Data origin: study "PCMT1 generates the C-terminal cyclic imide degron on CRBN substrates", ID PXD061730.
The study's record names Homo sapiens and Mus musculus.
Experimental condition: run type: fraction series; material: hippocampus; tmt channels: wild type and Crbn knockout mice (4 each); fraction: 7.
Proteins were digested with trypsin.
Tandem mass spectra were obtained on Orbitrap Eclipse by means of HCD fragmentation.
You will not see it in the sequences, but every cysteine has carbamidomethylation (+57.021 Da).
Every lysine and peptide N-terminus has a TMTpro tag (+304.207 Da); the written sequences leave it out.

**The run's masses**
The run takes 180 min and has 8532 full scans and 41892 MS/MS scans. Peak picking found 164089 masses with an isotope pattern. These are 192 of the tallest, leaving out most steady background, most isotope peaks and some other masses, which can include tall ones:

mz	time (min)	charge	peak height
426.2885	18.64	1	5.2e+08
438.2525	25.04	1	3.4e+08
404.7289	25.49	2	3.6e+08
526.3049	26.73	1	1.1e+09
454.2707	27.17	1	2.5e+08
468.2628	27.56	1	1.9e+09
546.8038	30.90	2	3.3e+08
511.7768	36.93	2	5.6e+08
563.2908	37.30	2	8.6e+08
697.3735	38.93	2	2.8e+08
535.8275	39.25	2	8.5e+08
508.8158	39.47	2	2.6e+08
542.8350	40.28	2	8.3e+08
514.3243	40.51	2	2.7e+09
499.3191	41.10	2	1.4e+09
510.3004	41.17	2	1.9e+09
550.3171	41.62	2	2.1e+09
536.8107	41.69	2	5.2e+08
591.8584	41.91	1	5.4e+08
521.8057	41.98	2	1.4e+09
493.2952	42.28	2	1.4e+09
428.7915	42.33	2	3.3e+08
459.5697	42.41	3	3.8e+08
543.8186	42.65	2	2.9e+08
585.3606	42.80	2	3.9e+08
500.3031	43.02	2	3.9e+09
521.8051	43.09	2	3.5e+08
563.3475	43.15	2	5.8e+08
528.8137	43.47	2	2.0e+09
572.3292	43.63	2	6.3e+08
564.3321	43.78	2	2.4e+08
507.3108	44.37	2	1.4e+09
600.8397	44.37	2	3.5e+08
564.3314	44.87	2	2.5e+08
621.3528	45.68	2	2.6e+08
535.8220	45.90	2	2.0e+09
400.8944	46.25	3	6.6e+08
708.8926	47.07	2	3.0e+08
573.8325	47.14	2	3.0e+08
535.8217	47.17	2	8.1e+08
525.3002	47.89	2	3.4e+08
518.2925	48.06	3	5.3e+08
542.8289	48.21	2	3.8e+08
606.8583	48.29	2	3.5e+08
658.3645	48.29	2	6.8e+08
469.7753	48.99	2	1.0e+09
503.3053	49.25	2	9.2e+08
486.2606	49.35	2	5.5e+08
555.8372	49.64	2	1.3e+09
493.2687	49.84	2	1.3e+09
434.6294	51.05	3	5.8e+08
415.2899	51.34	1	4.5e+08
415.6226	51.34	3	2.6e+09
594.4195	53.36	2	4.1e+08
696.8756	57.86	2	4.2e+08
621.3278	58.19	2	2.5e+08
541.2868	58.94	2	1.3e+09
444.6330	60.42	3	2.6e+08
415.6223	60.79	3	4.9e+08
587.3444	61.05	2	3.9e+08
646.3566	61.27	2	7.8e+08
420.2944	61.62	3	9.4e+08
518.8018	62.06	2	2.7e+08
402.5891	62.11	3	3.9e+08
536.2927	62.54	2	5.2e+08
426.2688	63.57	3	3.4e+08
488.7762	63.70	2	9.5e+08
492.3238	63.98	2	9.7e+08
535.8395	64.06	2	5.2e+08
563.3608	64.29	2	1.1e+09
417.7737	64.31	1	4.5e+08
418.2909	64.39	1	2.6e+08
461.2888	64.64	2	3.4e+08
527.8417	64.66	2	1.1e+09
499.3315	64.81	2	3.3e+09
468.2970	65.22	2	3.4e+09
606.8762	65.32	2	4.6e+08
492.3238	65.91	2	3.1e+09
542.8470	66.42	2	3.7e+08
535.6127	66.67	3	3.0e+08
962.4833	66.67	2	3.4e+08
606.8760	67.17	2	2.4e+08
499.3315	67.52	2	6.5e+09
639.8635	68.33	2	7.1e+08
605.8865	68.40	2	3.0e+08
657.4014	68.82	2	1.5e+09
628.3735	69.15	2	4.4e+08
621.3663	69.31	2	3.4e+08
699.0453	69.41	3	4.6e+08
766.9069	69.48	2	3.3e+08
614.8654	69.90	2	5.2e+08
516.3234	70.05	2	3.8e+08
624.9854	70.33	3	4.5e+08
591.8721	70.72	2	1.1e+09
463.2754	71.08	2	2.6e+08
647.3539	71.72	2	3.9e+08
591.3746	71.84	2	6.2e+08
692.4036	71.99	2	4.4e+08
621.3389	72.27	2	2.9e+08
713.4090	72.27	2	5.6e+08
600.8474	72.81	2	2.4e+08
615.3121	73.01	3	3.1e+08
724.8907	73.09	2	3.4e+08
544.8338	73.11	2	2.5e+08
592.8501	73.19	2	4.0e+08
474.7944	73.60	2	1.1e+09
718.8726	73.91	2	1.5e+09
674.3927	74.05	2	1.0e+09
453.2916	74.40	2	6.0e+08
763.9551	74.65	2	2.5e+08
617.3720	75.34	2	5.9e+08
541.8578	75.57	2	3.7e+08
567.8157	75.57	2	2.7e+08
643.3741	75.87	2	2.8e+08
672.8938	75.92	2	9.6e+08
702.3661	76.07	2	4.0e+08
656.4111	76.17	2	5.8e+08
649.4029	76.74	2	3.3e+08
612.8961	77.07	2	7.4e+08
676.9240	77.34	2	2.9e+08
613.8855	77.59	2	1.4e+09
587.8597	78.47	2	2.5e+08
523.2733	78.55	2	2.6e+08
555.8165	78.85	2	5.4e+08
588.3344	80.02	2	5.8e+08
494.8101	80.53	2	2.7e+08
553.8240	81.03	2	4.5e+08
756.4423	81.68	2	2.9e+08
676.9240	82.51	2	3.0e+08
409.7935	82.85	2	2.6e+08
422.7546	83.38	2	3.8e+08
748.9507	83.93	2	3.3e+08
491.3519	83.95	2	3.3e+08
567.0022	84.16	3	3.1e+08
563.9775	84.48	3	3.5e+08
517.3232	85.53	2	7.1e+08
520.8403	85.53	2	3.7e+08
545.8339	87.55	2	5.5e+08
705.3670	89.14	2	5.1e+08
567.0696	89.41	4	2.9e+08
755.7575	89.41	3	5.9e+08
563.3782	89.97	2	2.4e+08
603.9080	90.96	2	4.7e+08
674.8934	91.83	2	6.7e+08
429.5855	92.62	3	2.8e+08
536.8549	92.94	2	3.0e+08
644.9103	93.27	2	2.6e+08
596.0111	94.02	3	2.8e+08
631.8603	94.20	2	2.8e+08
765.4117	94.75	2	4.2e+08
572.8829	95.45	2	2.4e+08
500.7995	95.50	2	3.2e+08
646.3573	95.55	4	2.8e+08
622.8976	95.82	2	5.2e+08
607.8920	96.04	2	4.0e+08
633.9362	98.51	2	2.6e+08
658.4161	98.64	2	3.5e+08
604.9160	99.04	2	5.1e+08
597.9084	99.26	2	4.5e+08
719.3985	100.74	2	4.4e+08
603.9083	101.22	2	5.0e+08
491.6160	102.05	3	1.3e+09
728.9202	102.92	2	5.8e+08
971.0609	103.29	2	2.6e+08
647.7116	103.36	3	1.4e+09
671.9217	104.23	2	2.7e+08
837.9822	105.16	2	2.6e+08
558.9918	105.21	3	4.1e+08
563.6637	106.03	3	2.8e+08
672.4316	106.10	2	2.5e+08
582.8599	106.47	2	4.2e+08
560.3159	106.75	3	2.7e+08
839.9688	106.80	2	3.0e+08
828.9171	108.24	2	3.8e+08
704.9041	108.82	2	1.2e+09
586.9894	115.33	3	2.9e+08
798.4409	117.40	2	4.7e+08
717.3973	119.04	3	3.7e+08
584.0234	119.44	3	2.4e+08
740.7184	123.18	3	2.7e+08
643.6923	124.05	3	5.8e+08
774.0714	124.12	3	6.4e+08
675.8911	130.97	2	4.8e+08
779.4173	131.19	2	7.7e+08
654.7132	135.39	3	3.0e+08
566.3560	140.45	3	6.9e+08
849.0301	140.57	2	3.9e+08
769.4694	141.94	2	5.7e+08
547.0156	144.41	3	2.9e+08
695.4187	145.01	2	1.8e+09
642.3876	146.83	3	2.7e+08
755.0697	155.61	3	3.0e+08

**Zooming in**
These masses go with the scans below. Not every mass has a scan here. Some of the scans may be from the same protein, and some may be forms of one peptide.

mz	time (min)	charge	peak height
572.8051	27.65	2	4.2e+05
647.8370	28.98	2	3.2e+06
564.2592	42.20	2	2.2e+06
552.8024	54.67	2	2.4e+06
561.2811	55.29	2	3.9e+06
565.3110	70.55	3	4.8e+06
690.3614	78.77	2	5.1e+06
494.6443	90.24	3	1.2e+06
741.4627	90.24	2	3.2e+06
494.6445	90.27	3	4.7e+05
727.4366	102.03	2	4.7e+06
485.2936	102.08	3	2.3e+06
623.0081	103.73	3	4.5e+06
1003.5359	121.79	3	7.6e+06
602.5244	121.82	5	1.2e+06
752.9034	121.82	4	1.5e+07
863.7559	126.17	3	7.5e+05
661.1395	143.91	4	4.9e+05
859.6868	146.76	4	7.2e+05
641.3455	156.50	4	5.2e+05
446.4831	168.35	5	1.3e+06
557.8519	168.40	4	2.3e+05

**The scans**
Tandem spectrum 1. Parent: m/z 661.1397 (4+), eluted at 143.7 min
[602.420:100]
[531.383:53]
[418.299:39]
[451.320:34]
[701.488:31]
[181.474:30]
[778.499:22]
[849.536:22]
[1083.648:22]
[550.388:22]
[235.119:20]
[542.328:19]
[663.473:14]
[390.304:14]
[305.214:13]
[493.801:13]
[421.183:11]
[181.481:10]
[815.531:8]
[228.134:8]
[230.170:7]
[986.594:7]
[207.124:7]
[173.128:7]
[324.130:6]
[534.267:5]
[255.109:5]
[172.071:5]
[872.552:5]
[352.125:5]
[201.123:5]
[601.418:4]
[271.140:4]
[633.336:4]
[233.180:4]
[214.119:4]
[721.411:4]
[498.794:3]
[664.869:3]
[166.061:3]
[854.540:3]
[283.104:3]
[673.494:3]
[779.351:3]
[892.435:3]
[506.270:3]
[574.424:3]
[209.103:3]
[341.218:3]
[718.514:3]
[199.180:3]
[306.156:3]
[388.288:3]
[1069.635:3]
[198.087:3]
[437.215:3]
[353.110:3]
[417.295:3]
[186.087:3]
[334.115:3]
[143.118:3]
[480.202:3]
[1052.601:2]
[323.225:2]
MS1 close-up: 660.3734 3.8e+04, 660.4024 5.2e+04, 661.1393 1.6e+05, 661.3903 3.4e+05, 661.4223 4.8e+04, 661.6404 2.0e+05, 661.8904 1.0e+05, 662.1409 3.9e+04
Identified fragments: 172.071 is internal-NG | 173.128 is internal-SI-CO | 186.087 is internal-GQ | 201.123 is internal-SI | 207.124 is internal-PH-CO | 209.103 is internal-HA | 214.119 is internal-VN | 228.134 is internal-IN | 235.119 is internal-PH | 271.140 is internal-VNG | 305.214 is intact tag | 306.156 is internal-PHA | 324.130 is internal-HAD | 341.218 is internal-IIN | 390.304 is a1 | 418.299 is b1 | 421.183 is internal-PHAD | 437.215 is internal-HADI | 451.320 is y1 | 480.202 is internal-NMPH | 493.801 is y6++ | 531.383 is b2 | 534.267 is internal-PHADI | 542.328 is y7++ | 550.388 is y2 | 574.424 is a3 | 602.420 is b3 | 633.336 is internal-PHADIV | 663.473 is y3 | 664.869 is y9++ | 673.494 is a4 | 701.488 is b4 | 721.411 is y10++ | 778.499 is y4 | 815.531 is b5 | 849.536 is y5 | 854.540 is b6-H2O | 872.552 is b6 | 986.594 is y6 | 1069.635 is b8-H2O | 1083.648 is y7
Sequence: ILAVNGQSIINMPHADIVK
Estimated confidence: confident
Protein: Membrane-associated guanylate kinase, WW and PDZ domain-containing protein 2 (Magi2, Q9WVQ1)

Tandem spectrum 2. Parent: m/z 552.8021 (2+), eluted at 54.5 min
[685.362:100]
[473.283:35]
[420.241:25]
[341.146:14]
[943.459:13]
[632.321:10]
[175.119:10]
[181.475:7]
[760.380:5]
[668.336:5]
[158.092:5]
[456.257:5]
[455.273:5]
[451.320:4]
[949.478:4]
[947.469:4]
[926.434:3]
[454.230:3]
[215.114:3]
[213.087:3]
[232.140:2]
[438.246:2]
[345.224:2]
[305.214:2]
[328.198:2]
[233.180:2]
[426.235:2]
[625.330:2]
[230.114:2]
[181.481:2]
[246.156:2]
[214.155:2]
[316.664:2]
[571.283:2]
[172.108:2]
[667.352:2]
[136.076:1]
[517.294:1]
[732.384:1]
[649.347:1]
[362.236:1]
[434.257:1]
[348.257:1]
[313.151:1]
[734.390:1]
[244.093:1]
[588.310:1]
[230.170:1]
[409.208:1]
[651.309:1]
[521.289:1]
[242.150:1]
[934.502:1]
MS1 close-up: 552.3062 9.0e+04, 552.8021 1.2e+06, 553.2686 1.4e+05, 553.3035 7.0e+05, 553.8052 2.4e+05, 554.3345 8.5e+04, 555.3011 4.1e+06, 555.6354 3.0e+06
Identified fragments: 158.092 is y1-NH3 | 175.119 is y1 | 213.087 is internal-PD | 214.155 is internal-QL-CO | 215.114 is y2-NH3 | 232.140 is y2 | 242.150 is internal-QL | 244.093 is internal-DQ | 305.214 is intact tag | 328.198 is y3-NH3 | 341.146 is internal-PDQ | 345.224 is y3 | 420.241 is b1 | 454.230 is internal-PDQL | 455.273 is y4-H2O | 456.257 is y4-NH3 | 473.283 is y4 | 517.294 is b2 | 571.283 is y5-NH3 | 588.310 is y5 | 632.321 is b3 | 667.352 is y6-H2O | 668.336 is y6-NH3 | 685.362 is y6 | 732.384 is a4 | 760.380 is b4
Sequence: DPDQLGR
Estimated confidence: confident
Protein: Dual specificity protein phosphatase 15 (Dusp15, Q8R4V2)

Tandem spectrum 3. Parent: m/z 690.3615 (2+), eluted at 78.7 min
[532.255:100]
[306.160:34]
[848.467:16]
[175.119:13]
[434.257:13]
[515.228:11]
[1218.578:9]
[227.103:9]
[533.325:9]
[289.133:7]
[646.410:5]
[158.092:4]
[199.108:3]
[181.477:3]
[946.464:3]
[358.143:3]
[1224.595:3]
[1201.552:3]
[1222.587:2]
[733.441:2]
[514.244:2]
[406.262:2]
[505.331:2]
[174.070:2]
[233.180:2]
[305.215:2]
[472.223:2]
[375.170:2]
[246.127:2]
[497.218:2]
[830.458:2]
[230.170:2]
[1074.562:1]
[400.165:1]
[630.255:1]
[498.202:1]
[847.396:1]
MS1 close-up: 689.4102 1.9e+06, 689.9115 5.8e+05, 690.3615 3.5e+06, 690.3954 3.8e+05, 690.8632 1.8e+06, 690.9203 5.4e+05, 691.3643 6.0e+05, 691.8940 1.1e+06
Identified fragments: 158.092 is y1-NH3 | 175.119 is y1 | 199.108 is internal-PE-CO | 227.103 is internal-PE | 289.133 is y2-NH3 | 305.215 is intact tag | 306.160 is y2 | 358.143 is internal-PEM | 406.262 is a1 | 434.257 is b1 | 505.331 is a2 | 514.244 is y4-H2O | 515.228 is y4-NH3 | 532.255 is y4 | 533.325 is b2 | 630.255 is y5-NH3 | 646.410 is b3 | 733.441 is b4 | 830.458 is b5-H2O | 847.396 is y7 | 848.467 is b5 | 946.464 is y8 | 1074.562 is b7
Sequence: EVLSDPEMR
Estimated confidence: confident
Protein: DnaJ homolog subfamily C member 3 (Dnajc3, Q91YW3)

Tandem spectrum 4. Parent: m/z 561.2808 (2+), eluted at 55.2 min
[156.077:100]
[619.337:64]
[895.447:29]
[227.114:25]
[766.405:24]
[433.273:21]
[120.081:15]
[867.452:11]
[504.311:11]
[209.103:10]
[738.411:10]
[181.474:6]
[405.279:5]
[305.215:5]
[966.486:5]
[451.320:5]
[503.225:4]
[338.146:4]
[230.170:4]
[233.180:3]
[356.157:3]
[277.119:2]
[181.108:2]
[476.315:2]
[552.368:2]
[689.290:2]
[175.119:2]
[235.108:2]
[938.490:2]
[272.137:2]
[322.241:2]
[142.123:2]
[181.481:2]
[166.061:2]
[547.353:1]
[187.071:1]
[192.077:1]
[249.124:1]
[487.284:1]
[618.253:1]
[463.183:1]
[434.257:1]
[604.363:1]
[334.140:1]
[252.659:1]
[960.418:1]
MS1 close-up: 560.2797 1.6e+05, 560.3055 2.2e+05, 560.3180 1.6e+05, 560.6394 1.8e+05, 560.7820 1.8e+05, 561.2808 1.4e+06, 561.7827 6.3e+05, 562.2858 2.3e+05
Identified fragments: 120.081 is immonium F | 156.077 is y1 | 187.071 is internal-AD | 209.103 is y2-H2O | 227.114 is y2 | 249.124 is internal-FE-CO | 277.119 is internal-FE | 305.215 is intact tag | 334.140 is internal-ADF | 338.146 is y3-H2O | 356.157 is y3 | 405.279 is a1 | 433.273 is b1 | 463.183 is internal-ADFE | 476.315 is a2 | 487.284 is b2-NH3 | 503.225 is y4 | 504.311 is b2 | 618.253 is y5 | 619.337 is b3 | 689.290 is y6 | 738.411 is a4 | 766.405 is b4 | 867.452 is a5 | 895.447 is b5 | 938.490 is a6 | 966.486 is b6
Sequence: QADFEAH
Estimated confidence: confident
Protein: GMP synthase [glutamine-hydrolyzing] (Gmps, Q3THK7)

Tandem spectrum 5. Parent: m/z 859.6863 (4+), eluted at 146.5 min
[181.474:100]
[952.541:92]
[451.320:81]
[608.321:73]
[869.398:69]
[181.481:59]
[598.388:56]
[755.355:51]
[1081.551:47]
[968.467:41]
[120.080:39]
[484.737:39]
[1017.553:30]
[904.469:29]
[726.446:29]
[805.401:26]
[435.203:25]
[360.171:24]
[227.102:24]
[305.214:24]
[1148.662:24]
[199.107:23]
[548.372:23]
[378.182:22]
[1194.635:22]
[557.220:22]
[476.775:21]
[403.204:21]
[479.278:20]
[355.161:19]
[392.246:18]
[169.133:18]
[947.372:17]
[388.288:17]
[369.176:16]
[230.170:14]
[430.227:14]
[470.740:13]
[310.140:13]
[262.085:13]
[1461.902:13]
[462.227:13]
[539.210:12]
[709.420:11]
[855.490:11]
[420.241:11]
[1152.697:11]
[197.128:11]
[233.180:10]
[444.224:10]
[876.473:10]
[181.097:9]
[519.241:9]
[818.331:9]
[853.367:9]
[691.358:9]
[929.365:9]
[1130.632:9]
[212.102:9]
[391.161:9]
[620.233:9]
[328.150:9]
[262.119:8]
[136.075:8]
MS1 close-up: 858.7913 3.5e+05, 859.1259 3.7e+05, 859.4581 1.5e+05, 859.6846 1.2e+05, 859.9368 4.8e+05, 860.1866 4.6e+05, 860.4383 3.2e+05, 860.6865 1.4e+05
Identified fragments: 120.080 is immonium F | 169.133 is internal-PV-CO | 181.097 is internal-PT-H2O | 197.128 is internal-PV | 199.107 is internal-PT | 227.102 is internal-PE | 262.085 is internal-M[Oxidation]N | 262.119 is internal-FN | 305.214 is intact tag | 310.140 is internal-PTE-H2O | 328.150 is internal-PTE | 355.161 is internal-PEQ | 391.161 is internal-FNE | 392.246 is b1 | 451.320 is y1 | 476.775 is y5++ | 479.278 is b2 | 557.220 is internal-PTEGGD | 598.388 is y2 | 608.321 is b3 | 691.358 is b4-CH4SO | 709.420 is y3-NH3 | 726.446 is y3 | 755.355 is b4 | 805.401 is b5-CH4SO | 855.490 is y4 | 869.398 is b5 | 904.469 is b6-CH4SO | 952.541 is y5 | 968.467 is b6 | 1017.553 is b7-CH4SO | 1081.551 is b7 | 1130.632 is b8-CH4SO | 1148.662 is y7 | 1194.635 is b8
Sequence: SSEM[Oxidation]NVLIPTEGGDFNEFPVPEQFK
Estimated confidence: confident
Protein: Adenylyl cyclase-associated protein 1 (Cap1, P40124)

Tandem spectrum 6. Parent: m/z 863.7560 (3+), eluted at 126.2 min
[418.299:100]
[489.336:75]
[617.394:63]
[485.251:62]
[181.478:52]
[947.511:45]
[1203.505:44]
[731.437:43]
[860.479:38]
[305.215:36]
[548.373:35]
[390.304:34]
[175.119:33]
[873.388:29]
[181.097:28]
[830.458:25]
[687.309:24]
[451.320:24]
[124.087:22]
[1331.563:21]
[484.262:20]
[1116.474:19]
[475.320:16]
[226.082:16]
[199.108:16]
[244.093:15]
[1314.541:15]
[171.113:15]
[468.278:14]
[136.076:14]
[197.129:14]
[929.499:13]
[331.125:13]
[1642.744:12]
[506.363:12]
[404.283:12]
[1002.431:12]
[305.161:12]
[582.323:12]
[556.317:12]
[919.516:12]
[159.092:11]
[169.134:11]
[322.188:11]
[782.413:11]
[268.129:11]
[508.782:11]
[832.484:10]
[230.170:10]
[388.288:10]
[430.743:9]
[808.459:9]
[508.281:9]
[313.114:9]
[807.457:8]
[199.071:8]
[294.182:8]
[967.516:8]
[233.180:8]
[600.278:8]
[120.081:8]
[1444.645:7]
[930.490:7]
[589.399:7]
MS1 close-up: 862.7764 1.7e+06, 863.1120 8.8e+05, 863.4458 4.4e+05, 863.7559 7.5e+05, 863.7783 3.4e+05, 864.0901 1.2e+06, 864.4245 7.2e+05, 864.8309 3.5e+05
Identified fragments: 120.081 is immonium F | 136.076 is immonium Y | 159.092 is immonium W | 171.113 is internal-PT-CO | 175.119 is y1 | 181.097 is internal-PT-H2O | 199.108 is internal-PT | 226.082 is internal-NE-H2O | 244.093 is internal-NE | 305.161 is y2-NH3 | 305.215 is intact tag | 313.114 is internal-NES-H2O | 322.188 is y2 | 331.125 is internal-NES | 390.304 is a1 | 418.299 is b1 | 485.251 is y3 | 489.336 is b2 | 589.399 is a3 | 600.278 is y4 | 617.394 is b3 | 687.309 is y5 | 731.437 is b4 | 832.484 is a5 | 860.479 is b5 | 873.388 is y6 | 919.516 is a6 | 929.499 is b6-H2O | 930.490 is b6-NH3 | 947.511 is b6 | 1002.431 is y7 | 1116.474 is y8 | 1203.505 is y9 | 1314.541 is y10-NH3 | 1331.563 is y10 | 1444.645 is y11 | 1642.744 is y13
Sequence: IAQNESPTLQSNEWSDYFR
Estimated confidence: confident
Protein: Serine/threonine-protein kinase TAO1 (Taok1, Q5F2E8)

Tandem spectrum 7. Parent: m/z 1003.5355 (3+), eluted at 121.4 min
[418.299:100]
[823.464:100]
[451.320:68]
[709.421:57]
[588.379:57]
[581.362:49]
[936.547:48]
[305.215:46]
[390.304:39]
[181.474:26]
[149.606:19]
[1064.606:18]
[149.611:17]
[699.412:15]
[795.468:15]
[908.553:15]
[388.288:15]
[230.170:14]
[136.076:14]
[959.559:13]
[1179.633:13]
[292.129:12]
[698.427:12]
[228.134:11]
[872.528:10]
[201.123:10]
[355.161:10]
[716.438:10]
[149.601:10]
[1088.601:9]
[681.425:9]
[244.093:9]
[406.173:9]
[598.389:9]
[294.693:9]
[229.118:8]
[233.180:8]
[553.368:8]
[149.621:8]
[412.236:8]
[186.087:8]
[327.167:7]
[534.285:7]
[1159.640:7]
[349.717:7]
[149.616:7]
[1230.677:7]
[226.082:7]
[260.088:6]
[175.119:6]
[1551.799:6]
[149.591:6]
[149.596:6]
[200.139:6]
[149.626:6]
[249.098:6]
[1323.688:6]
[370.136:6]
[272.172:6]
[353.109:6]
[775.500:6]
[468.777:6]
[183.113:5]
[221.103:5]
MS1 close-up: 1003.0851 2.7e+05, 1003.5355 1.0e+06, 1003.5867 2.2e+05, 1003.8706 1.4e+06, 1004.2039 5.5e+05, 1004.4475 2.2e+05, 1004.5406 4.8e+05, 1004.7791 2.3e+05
Identified fragments: 136.076 is immonium Y | 183.113 is internal-SL-H2O | 186.087 is internal-NA | 200.139 is internal-NI-CO | 201.123 is internal-SL | 228.134 is internal-NI | 229.118 is internal-LD | 244.093 is internal-QD | 260.088 is internal-DGS | 292.129 is internal-YQ | 294.693 is y2++ | 305.215 is intact tag | 390.304 is a1 | 406.173 is internal-YQN | 418.299 is b1 | 451.320 is y1 | 553.368 is a2 | 581.362 is b2 | 588.379 is y2 | 681.425 is a3 | 698.427 is y3-H2O | 699.412 is y3-NH3 | 709.421 is b3 | 716.438 is y3 | 795.468 is a4 | 823.464 is b4 | 872.528 is y5 | 908.553 is a5 | 936.547 is b5 | 959.559 is y6 | 1064.606 is b6 | 1088.601 is y7 | 1159.640 is y8 | 1179.633 is b7 | 1230.677 is y9 | 1323.688 is b9 | 1551.799 is b11
Sequence: IYQNIQDGSLDLNAAESGVQHK
Estimated confidence: confident
Protein: Ras-related protein Rab-14 (Rab14, Q91V41)

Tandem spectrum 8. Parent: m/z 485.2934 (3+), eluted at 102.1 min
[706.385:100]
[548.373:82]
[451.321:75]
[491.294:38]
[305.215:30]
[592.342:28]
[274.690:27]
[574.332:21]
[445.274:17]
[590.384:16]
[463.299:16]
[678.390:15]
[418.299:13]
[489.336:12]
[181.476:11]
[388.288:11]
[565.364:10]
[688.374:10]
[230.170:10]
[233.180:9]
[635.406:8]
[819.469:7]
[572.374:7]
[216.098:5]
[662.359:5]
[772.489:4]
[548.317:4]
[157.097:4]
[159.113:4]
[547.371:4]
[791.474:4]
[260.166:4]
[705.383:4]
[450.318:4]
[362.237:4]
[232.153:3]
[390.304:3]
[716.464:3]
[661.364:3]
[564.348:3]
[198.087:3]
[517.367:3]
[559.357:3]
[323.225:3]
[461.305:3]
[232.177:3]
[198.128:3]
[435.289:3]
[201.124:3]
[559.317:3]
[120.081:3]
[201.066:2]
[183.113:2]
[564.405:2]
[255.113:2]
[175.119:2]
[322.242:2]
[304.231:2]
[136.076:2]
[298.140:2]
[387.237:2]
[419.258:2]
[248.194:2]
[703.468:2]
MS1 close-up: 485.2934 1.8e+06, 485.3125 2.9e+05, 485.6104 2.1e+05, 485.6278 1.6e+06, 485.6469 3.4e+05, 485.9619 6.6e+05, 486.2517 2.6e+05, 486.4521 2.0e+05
Identified fragments: 183.113 is internal-LS-H2O | 198.087 is internal-TN-H2O | 201.124 is internal-LS | 216.098 is internal-TN | 274.690 is y2++ | 305.215 is intact tag | 451.321 is y1 | 463.299 is a1 | 491.294 is b1 | 548.373 is y2 | 564.348 is a2 | 574.332 is b2-H2O | 592.342 is b2 | 635.406 is y3 | 678.390 is a3 | 688.374 is b3-H2O | 706.385 is b3 | 791.474 is a4 | 819.469 is b4
Sequence: WTNLSPK
Estimated confidence: confident
Protein: Superoxide dismutase [Mn], mitochondrial (Sod2, P09671)

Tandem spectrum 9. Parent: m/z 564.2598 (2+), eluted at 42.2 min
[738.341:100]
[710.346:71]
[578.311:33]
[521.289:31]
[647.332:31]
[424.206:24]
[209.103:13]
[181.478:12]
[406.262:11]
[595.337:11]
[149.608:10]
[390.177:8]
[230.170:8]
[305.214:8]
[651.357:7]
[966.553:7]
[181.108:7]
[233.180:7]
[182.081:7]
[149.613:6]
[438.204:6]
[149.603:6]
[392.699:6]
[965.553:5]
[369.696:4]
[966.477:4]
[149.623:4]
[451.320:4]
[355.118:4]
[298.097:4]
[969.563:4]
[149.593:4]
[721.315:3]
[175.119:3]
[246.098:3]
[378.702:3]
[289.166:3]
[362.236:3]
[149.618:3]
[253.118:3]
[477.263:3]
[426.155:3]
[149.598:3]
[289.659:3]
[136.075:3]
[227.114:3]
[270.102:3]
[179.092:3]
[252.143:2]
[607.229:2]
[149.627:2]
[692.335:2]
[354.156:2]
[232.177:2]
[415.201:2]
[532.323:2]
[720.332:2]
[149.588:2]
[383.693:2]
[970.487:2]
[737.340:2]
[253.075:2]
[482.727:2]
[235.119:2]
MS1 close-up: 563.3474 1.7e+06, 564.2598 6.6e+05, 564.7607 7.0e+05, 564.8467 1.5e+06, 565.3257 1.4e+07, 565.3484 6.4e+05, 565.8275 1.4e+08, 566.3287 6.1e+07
Identified fragments: 136.075 is immonium Y | 182.081 is y1 | 253.118 is y2 | 305.214 is intact tag | 355.118 is internal-GCH | 390.177 is y3 | 406.262 is b1 | 426.155 is internal-GCHA | 438.204 is b5++ | 521.289 is b2 | 578.311 is b3 | 607.229 is y5 | 710.346 is a4 | 720.332 is b4-H2O | 738.341 is b4
Sequence: TDGCHAY
Estimated confidence: confident
Protein: Adenylyl cyclase-associated protein 1 (Cap1, P40124)

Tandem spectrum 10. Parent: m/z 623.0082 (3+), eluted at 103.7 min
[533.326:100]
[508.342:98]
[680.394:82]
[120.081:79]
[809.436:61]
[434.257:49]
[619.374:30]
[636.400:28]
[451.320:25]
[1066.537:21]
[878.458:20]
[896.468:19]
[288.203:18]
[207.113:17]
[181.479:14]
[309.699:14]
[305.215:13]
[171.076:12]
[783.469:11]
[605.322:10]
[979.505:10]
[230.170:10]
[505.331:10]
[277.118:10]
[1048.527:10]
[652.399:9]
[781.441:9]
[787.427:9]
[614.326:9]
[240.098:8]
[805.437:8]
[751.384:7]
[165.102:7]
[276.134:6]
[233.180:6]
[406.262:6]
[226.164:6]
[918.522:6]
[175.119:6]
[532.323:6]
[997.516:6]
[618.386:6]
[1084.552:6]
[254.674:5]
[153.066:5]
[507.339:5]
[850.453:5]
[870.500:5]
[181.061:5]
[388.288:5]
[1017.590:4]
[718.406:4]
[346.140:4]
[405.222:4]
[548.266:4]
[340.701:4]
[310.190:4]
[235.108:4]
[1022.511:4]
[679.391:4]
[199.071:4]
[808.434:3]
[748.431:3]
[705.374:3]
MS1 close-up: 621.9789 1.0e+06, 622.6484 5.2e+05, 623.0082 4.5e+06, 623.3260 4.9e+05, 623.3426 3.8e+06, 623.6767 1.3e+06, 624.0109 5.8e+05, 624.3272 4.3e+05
Identified fragments: 120.081 is immonium F | 207.113 is internal-SF-CO | 226.164 is y1++ | 235.108 is internal-SF | 254.674 is y2++ | 276.134 is internal-FQ | 277.118 is internal-FE | 305.215 is intact tag | 310.190 is y3-NH3++ | 406.262 is a1 | 434.257 is b1 | 451.320 is y1 | 505.331 is a2 | 508.342 is y2 | 533.326 is b2 | 618.386 is y3-H2O | 619.374 is y3-NH3 | 636.400 is y3 | 652.399 is a3 | 680.394 is b3 | 781.441 is a4 | 783.469 is y4 | 809.436 is b4 | 870.500 is y5 | 878.458 is b5-H2O | 896.468 is b5 | 979.505 is b6-H2O | 997.516 is b6 | 1066.537 is b7-H2O | 1084.552 is b7
Sequence: EVFESTSFQGK
Estimated confidence: confident
Protein: F-box only protein 41 (Fbxo41, Q6NS60)

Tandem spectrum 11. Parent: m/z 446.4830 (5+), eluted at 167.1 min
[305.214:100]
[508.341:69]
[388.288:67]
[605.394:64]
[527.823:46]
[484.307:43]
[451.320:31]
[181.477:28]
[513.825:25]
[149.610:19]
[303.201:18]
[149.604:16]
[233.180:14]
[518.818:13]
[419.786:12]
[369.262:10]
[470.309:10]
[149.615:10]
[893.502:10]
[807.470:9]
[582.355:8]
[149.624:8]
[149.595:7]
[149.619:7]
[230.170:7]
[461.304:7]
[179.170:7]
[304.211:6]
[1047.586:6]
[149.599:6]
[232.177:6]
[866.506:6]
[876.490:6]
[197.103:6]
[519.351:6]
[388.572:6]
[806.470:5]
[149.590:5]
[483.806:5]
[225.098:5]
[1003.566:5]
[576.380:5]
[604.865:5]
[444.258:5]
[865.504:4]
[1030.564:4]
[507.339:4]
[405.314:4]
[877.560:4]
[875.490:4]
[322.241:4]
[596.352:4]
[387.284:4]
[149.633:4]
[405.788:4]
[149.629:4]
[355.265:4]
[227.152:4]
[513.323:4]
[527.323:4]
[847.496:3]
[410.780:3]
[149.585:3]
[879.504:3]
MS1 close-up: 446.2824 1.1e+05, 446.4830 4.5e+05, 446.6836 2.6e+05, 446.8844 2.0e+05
Identified fragments: 303.201 is y3++ | 305.214 is intact tag | 369.262 is b1++ | 410.780 is b2-H2O++ | 419.786 is b2++ | 451.320 is y1 | 484.307 is b3++ | 508.341 is y2 | 518.818 is b4-H2O++ | 519.351 is y4++ | 527.823 is b4++ | 596.352 is b5++ | 605.394 is y3
Sequence: KTESHKPGK
Estimated confidence: confident
Protein: Histone H2A type 2-B (H2ac21, Q64522)

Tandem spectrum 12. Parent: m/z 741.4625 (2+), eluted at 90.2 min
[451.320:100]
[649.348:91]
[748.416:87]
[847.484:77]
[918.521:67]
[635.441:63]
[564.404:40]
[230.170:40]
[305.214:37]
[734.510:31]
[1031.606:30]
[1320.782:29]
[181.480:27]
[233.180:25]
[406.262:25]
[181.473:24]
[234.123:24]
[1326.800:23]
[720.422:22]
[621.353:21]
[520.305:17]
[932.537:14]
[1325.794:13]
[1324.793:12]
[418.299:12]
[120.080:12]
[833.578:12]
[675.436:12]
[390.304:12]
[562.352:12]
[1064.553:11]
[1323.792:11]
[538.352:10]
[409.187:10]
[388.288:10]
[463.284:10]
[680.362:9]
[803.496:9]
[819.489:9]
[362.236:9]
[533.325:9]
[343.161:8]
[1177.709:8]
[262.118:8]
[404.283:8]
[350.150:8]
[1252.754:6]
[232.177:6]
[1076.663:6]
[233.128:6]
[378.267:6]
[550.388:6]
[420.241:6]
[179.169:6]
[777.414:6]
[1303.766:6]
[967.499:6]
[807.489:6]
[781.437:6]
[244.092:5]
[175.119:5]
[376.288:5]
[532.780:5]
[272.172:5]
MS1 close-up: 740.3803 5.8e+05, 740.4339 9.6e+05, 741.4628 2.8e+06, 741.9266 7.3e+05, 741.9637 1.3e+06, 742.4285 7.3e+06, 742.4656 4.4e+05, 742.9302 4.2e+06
Identified fragments: 244.092 is internal-NE | 305.214 is intact tag | 343.161 is internal-NEV | 378.267 is a1 | 406.262 is b1 | 451.320 is y1 | 520.305 is b2 | 564.404 is y2 | 621.353 is a3 | 635.441 is y3 | 649.348 is b3 | 720.422 is a4 | 734.510 is y4 | 748.416 is b4 | 819.489 is a5 | 833.578 is y5 | 847.484 is b5 | 918.521 is b6 | 1031.606 is b7 | 1076.663 is y7
Sequence: TNEVVAIK
Estimated confidence: confident
Protein: Serine/threonine-protein kinase TAO1 (Taok1, Q5F2E8)

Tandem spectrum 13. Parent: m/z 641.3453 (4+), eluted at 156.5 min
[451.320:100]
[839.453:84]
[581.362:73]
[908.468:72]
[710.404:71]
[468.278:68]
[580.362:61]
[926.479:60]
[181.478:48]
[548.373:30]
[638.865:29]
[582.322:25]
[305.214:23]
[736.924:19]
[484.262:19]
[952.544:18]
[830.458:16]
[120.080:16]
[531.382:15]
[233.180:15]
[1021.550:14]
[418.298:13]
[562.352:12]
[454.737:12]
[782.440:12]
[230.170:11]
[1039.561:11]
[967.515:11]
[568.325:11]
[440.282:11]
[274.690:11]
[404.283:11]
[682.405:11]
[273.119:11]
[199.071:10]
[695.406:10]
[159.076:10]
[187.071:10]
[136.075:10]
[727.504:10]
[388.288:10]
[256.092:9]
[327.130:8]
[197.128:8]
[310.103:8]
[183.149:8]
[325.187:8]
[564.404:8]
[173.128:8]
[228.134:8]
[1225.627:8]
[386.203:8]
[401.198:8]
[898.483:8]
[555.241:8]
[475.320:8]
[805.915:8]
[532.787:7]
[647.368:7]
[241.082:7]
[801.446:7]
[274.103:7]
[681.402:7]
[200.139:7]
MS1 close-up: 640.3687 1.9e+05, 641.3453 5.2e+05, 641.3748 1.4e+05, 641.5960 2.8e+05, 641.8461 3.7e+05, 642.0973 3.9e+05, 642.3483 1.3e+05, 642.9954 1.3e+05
Identified fragments: 136.075 is immonium Y | 159.076 is internal-SA | 187.071 is internal-GE | 200.139 is internal-NL-CO | 228.134 is internal-NL | 256.092 is internal-GES-H2O | 273.119 is internal-SAN | 274.103 is internal-GES | 305.214 is intact tag | 386.203 is internal-SANL | 440.282 is a1 | 451.320 is y1 | 468.278 is b1 | 562.352 is y2-H2O | 580.362 is y2 | 581.362 is b2 | 682.405 is a3 | 710.404 is b3 | 782.440 is y4 | 839.453 is b4 | 898.483 is a5 | 908.468 is b5-H2O | 926.479 is b5 | 952.544 is y6 | 1021.550 is b6-H2O | 1039.561 is b6 | 1225.627 is b8
Sequence: YIEESIGESANLLGAMEK
Estimated confidence: confident
Protein: Vesicular glutamate transporter 2 (Slc17a6, Q8BLE7)

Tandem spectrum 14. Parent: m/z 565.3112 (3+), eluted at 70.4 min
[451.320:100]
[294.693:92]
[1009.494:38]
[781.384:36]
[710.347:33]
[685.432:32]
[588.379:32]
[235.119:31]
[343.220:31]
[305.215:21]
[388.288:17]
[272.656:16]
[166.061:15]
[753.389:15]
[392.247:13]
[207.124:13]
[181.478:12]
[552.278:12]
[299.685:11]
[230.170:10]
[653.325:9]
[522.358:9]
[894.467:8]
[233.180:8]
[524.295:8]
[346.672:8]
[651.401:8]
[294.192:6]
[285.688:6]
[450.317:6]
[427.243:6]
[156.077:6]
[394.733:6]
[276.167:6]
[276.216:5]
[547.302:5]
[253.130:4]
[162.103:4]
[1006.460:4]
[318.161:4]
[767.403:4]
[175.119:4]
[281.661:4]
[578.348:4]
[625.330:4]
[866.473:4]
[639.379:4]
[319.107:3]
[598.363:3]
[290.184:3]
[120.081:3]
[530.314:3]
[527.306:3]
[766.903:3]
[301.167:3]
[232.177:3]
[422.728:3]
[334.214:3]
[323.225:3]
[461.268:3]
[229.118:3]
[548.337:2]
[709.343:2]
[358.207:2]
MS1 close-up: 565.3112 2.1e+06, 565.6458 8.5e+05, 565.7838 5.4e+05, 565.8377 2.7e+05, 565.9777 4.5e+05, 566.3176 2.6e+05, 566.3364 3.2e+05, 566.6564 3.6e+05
Identified fragments: 207.124 is internal-PH-CO | 229.118 is internal-LD | 235.119 is internal-PH | 294.693 is y2++ | 305.215 is intact tag | 319.107 is internal-CTG | 343.220 is y3++ | 392.247 is b1 | 451.320 is y1 | 552.278 is b2 | 588.379 is y2 | 625.330 is a3 | 653.325 is b3 | 685.432 is y3 | 710.347 is b4 | 753.389 is a5 | 781.384 is b5 | 866.473 is a6 | 894.467 is b6 | 1009.494 is b7
Sequence: SCTGALDPHK
Estimated confidence: confident
Protein: tRNA (adenine(58)-N(1))-methyltransferase non-catalytic subunit TRM6 (Trmt6, Q8CE96)

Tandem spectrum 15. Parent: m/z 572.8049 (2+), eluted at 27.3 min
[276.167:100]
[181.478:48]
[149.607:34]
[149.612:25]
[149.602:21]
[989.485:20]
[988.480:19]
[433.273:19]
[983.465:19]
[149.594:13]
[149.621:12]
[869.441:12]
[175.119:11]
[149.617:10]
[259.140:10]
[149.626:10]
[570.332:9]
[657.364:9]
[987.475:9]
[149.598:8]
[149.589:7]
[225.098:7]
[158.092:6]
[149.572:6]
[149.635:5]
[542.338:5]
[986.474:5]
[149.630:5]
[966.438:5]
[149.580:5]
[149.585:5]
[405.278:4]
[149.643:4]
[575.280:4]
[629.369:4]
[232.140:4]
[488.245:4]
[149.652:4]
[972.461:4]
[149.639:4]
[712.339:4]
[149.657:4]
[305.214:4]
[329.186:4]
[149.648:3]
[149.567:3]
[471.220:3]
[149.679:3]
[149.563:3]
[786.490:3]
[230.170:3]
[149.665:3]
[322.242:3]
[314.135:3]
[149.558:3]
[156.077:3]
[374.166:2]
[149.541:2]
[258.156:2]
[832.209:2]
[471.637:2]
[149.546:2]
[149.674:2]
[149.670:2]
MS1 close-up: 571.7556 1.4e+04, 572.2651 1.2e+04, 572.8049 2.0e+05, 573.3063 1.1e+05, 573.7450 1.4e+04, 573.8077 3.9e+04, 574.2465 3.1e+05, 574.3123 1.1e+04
Identified fragments: 158.092 is y1-NH3 | 175.119 is y1 | 258.156 is y2-H2O | 259.140 is y2-NH3 | 276.167 is y2 | 305.214 is intact tag | 314.135 is internal-PDT | 374.166 is y3-NH3 | 405.278 is a1 | 433.273 is b1 | 471.220 is y4-NH3 | 488.245 is y4 | 542.338 is a2 | 570.332 is b2 | 575.280 is y5 | 629.369 is a3 | 657.364 is b3 | 712.339 is y6 | 869.441 is b5
Sequence: QHSPDTR
Estimated confidence: confident
Protein: Membrane-associated guanylate kinase, WW and PDZ domain-containing protein 2 (Magi2, Q9WVQ1)

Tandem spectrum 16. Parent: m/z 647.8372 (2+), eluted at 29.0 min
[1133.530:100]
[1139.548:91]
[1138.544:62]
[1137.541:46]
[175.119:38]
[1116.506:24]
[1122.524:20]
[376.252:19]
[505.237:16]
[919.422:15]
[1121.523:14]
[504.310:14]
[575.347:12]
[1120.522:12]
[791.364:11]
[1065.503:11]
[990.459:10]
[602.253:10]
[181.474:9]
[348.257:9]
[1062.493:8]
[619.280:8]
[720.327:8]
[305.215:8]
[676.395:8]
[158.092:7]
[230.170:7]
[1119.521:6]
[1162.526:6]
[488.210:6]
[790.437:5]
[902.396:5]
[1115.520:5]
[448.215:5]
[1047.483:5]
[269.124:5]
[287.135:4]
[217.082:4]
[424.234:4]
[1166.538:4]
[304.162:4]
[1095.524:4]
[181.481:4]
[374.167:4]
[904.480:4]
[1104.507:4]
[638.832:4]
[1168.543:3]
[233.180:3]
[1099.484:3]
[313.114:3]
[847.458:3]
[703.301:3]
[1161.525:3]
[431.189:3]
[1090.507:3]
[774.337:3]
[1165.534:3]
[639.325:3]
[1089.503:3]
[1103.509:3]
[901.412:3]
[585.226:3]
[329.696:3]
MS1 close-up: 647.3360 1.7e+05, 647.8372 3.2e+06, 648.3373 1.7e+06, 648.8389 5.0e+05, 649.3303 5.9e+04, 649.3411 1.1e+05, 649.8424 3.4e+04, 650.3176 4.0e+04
Identified fragments: 158.092 is y1-NH3 | 175.119 is y1 | 287.135 is y2-NH3 | 304.162 is y2 | 305.215 is intact tag | 348.257 is a1 | 374.167 is y3-NH3 | 376.252 is b1 | 431.189 is y4-NH3 | 448.215 is y4 | 488.210 is y5-NH3 | 504.310 is b2 | 505.237 is y5 | 575.347 is b3 | 602.253 is y6-NH3 | 619.280 is y6 | 638.832 is prec-H2O++ | 639.325 is prec-NH3++ | 676.395 is b4 | 703.301 is y7-NH3 | 720.327 is y7 | 774.337 is y8-NH3 | 790.437 is b5 | 791.364 is y8 | 847.458 is b6 | 901.412 is y9-H2O | 902.396 is y9-NH3 | 904.480 is b7 | 919.422 is y9
Sequence: AQATNGGSER
Estimated confidence: confident
Protein: F-box only protein 41 (Fbxo41, Q6NS60)

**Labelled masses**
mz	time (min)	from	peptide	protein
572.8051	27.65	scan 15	QHSPDTR	Magi2
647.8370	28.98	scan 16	AQATNGGSER	Fbxo41
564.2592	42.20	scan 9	TDGCHAY	Cap1
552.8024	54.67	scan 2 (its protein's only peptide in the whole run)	DPDQLGR	Dusp15 (rests on one peptide)
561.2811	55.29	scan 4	QADFEAH	Gmps
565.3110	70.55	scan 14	SCTGALDPHK	Trmt6
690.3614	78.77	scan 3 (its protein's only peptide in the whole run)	EVLSDPEMR	Dnajc3 (rests on one peptide)
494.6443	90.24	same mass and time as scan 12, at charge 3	TNEVVAIK	Taok1
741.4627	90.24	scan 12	TNEVVAIK	Taok1
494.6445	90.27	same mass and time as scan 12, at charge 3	TNEVVAIK	Taok1
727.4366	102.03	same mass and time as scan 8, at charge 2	WTNLSPK	Sod2
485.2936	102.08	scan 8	WTNLSPK	Sod2
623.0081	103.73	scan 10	EVFESTSFQGK	Fbxo41
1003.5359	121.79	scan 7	IYQNIQDGSLDLNAAESGVQHK	Rab14
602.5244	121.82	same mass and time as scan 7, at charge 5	IYQNIQDGSLDLNAAESGVQHK	Rab14
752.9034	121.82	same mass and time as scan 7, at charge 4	IYQNIQDGSLDLNAAESGVQHK	Rab14
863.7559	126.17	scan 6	IAQNESPTLQSNEWSDYFR	Taok1
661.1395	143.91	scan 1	ILAVNGQSIINMPHADIVK	Magi2
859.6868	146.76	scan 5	SSEM[Oxidation]NVLIPTEGGDFNEFPVPEQFK	Cap1
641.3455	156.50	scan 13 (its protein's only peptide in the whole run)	YIEESIGESANLLGAMEK	Slc17a6 (rests on one peptide)
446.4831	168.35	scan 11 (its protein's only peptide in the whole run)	KTESHKPGK	H2ac21 (rests on one peptide)
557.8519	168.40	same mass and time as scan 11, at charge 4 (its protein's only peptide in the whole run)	KTESHKPGK	H2ac21 (rests on one peptide)

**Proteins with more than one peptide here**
- Scans 1 and 15: 2 peptides of Membrane-associated guanylate kinase, WW and PDZ domain-containing protein 2 (Magi2, Q9WVQ1). These scans cover residues 974-992 and 1116-1122 of its 1275 residues.
- Scans 5 and 9: 2 peptides of Adenylyl cyclase-associated protein 1 (Cap1, P40124). These scans cover residues 412-418 and 433-457 of its 474 residues.
- Scans 6 and 12: 2 peptides of Serine/threonine-protein kinase TAO1 (Taok1, Q5F2E8). These scans cover residues 50-57 and 237-255 of its 1001 residues.
- Scans 10 and 16: 2 peptides of F-box only protein 41 (Fbxo41, Q6NS60). These scans cover residues 82-92 and 442-451 of its 873 residues.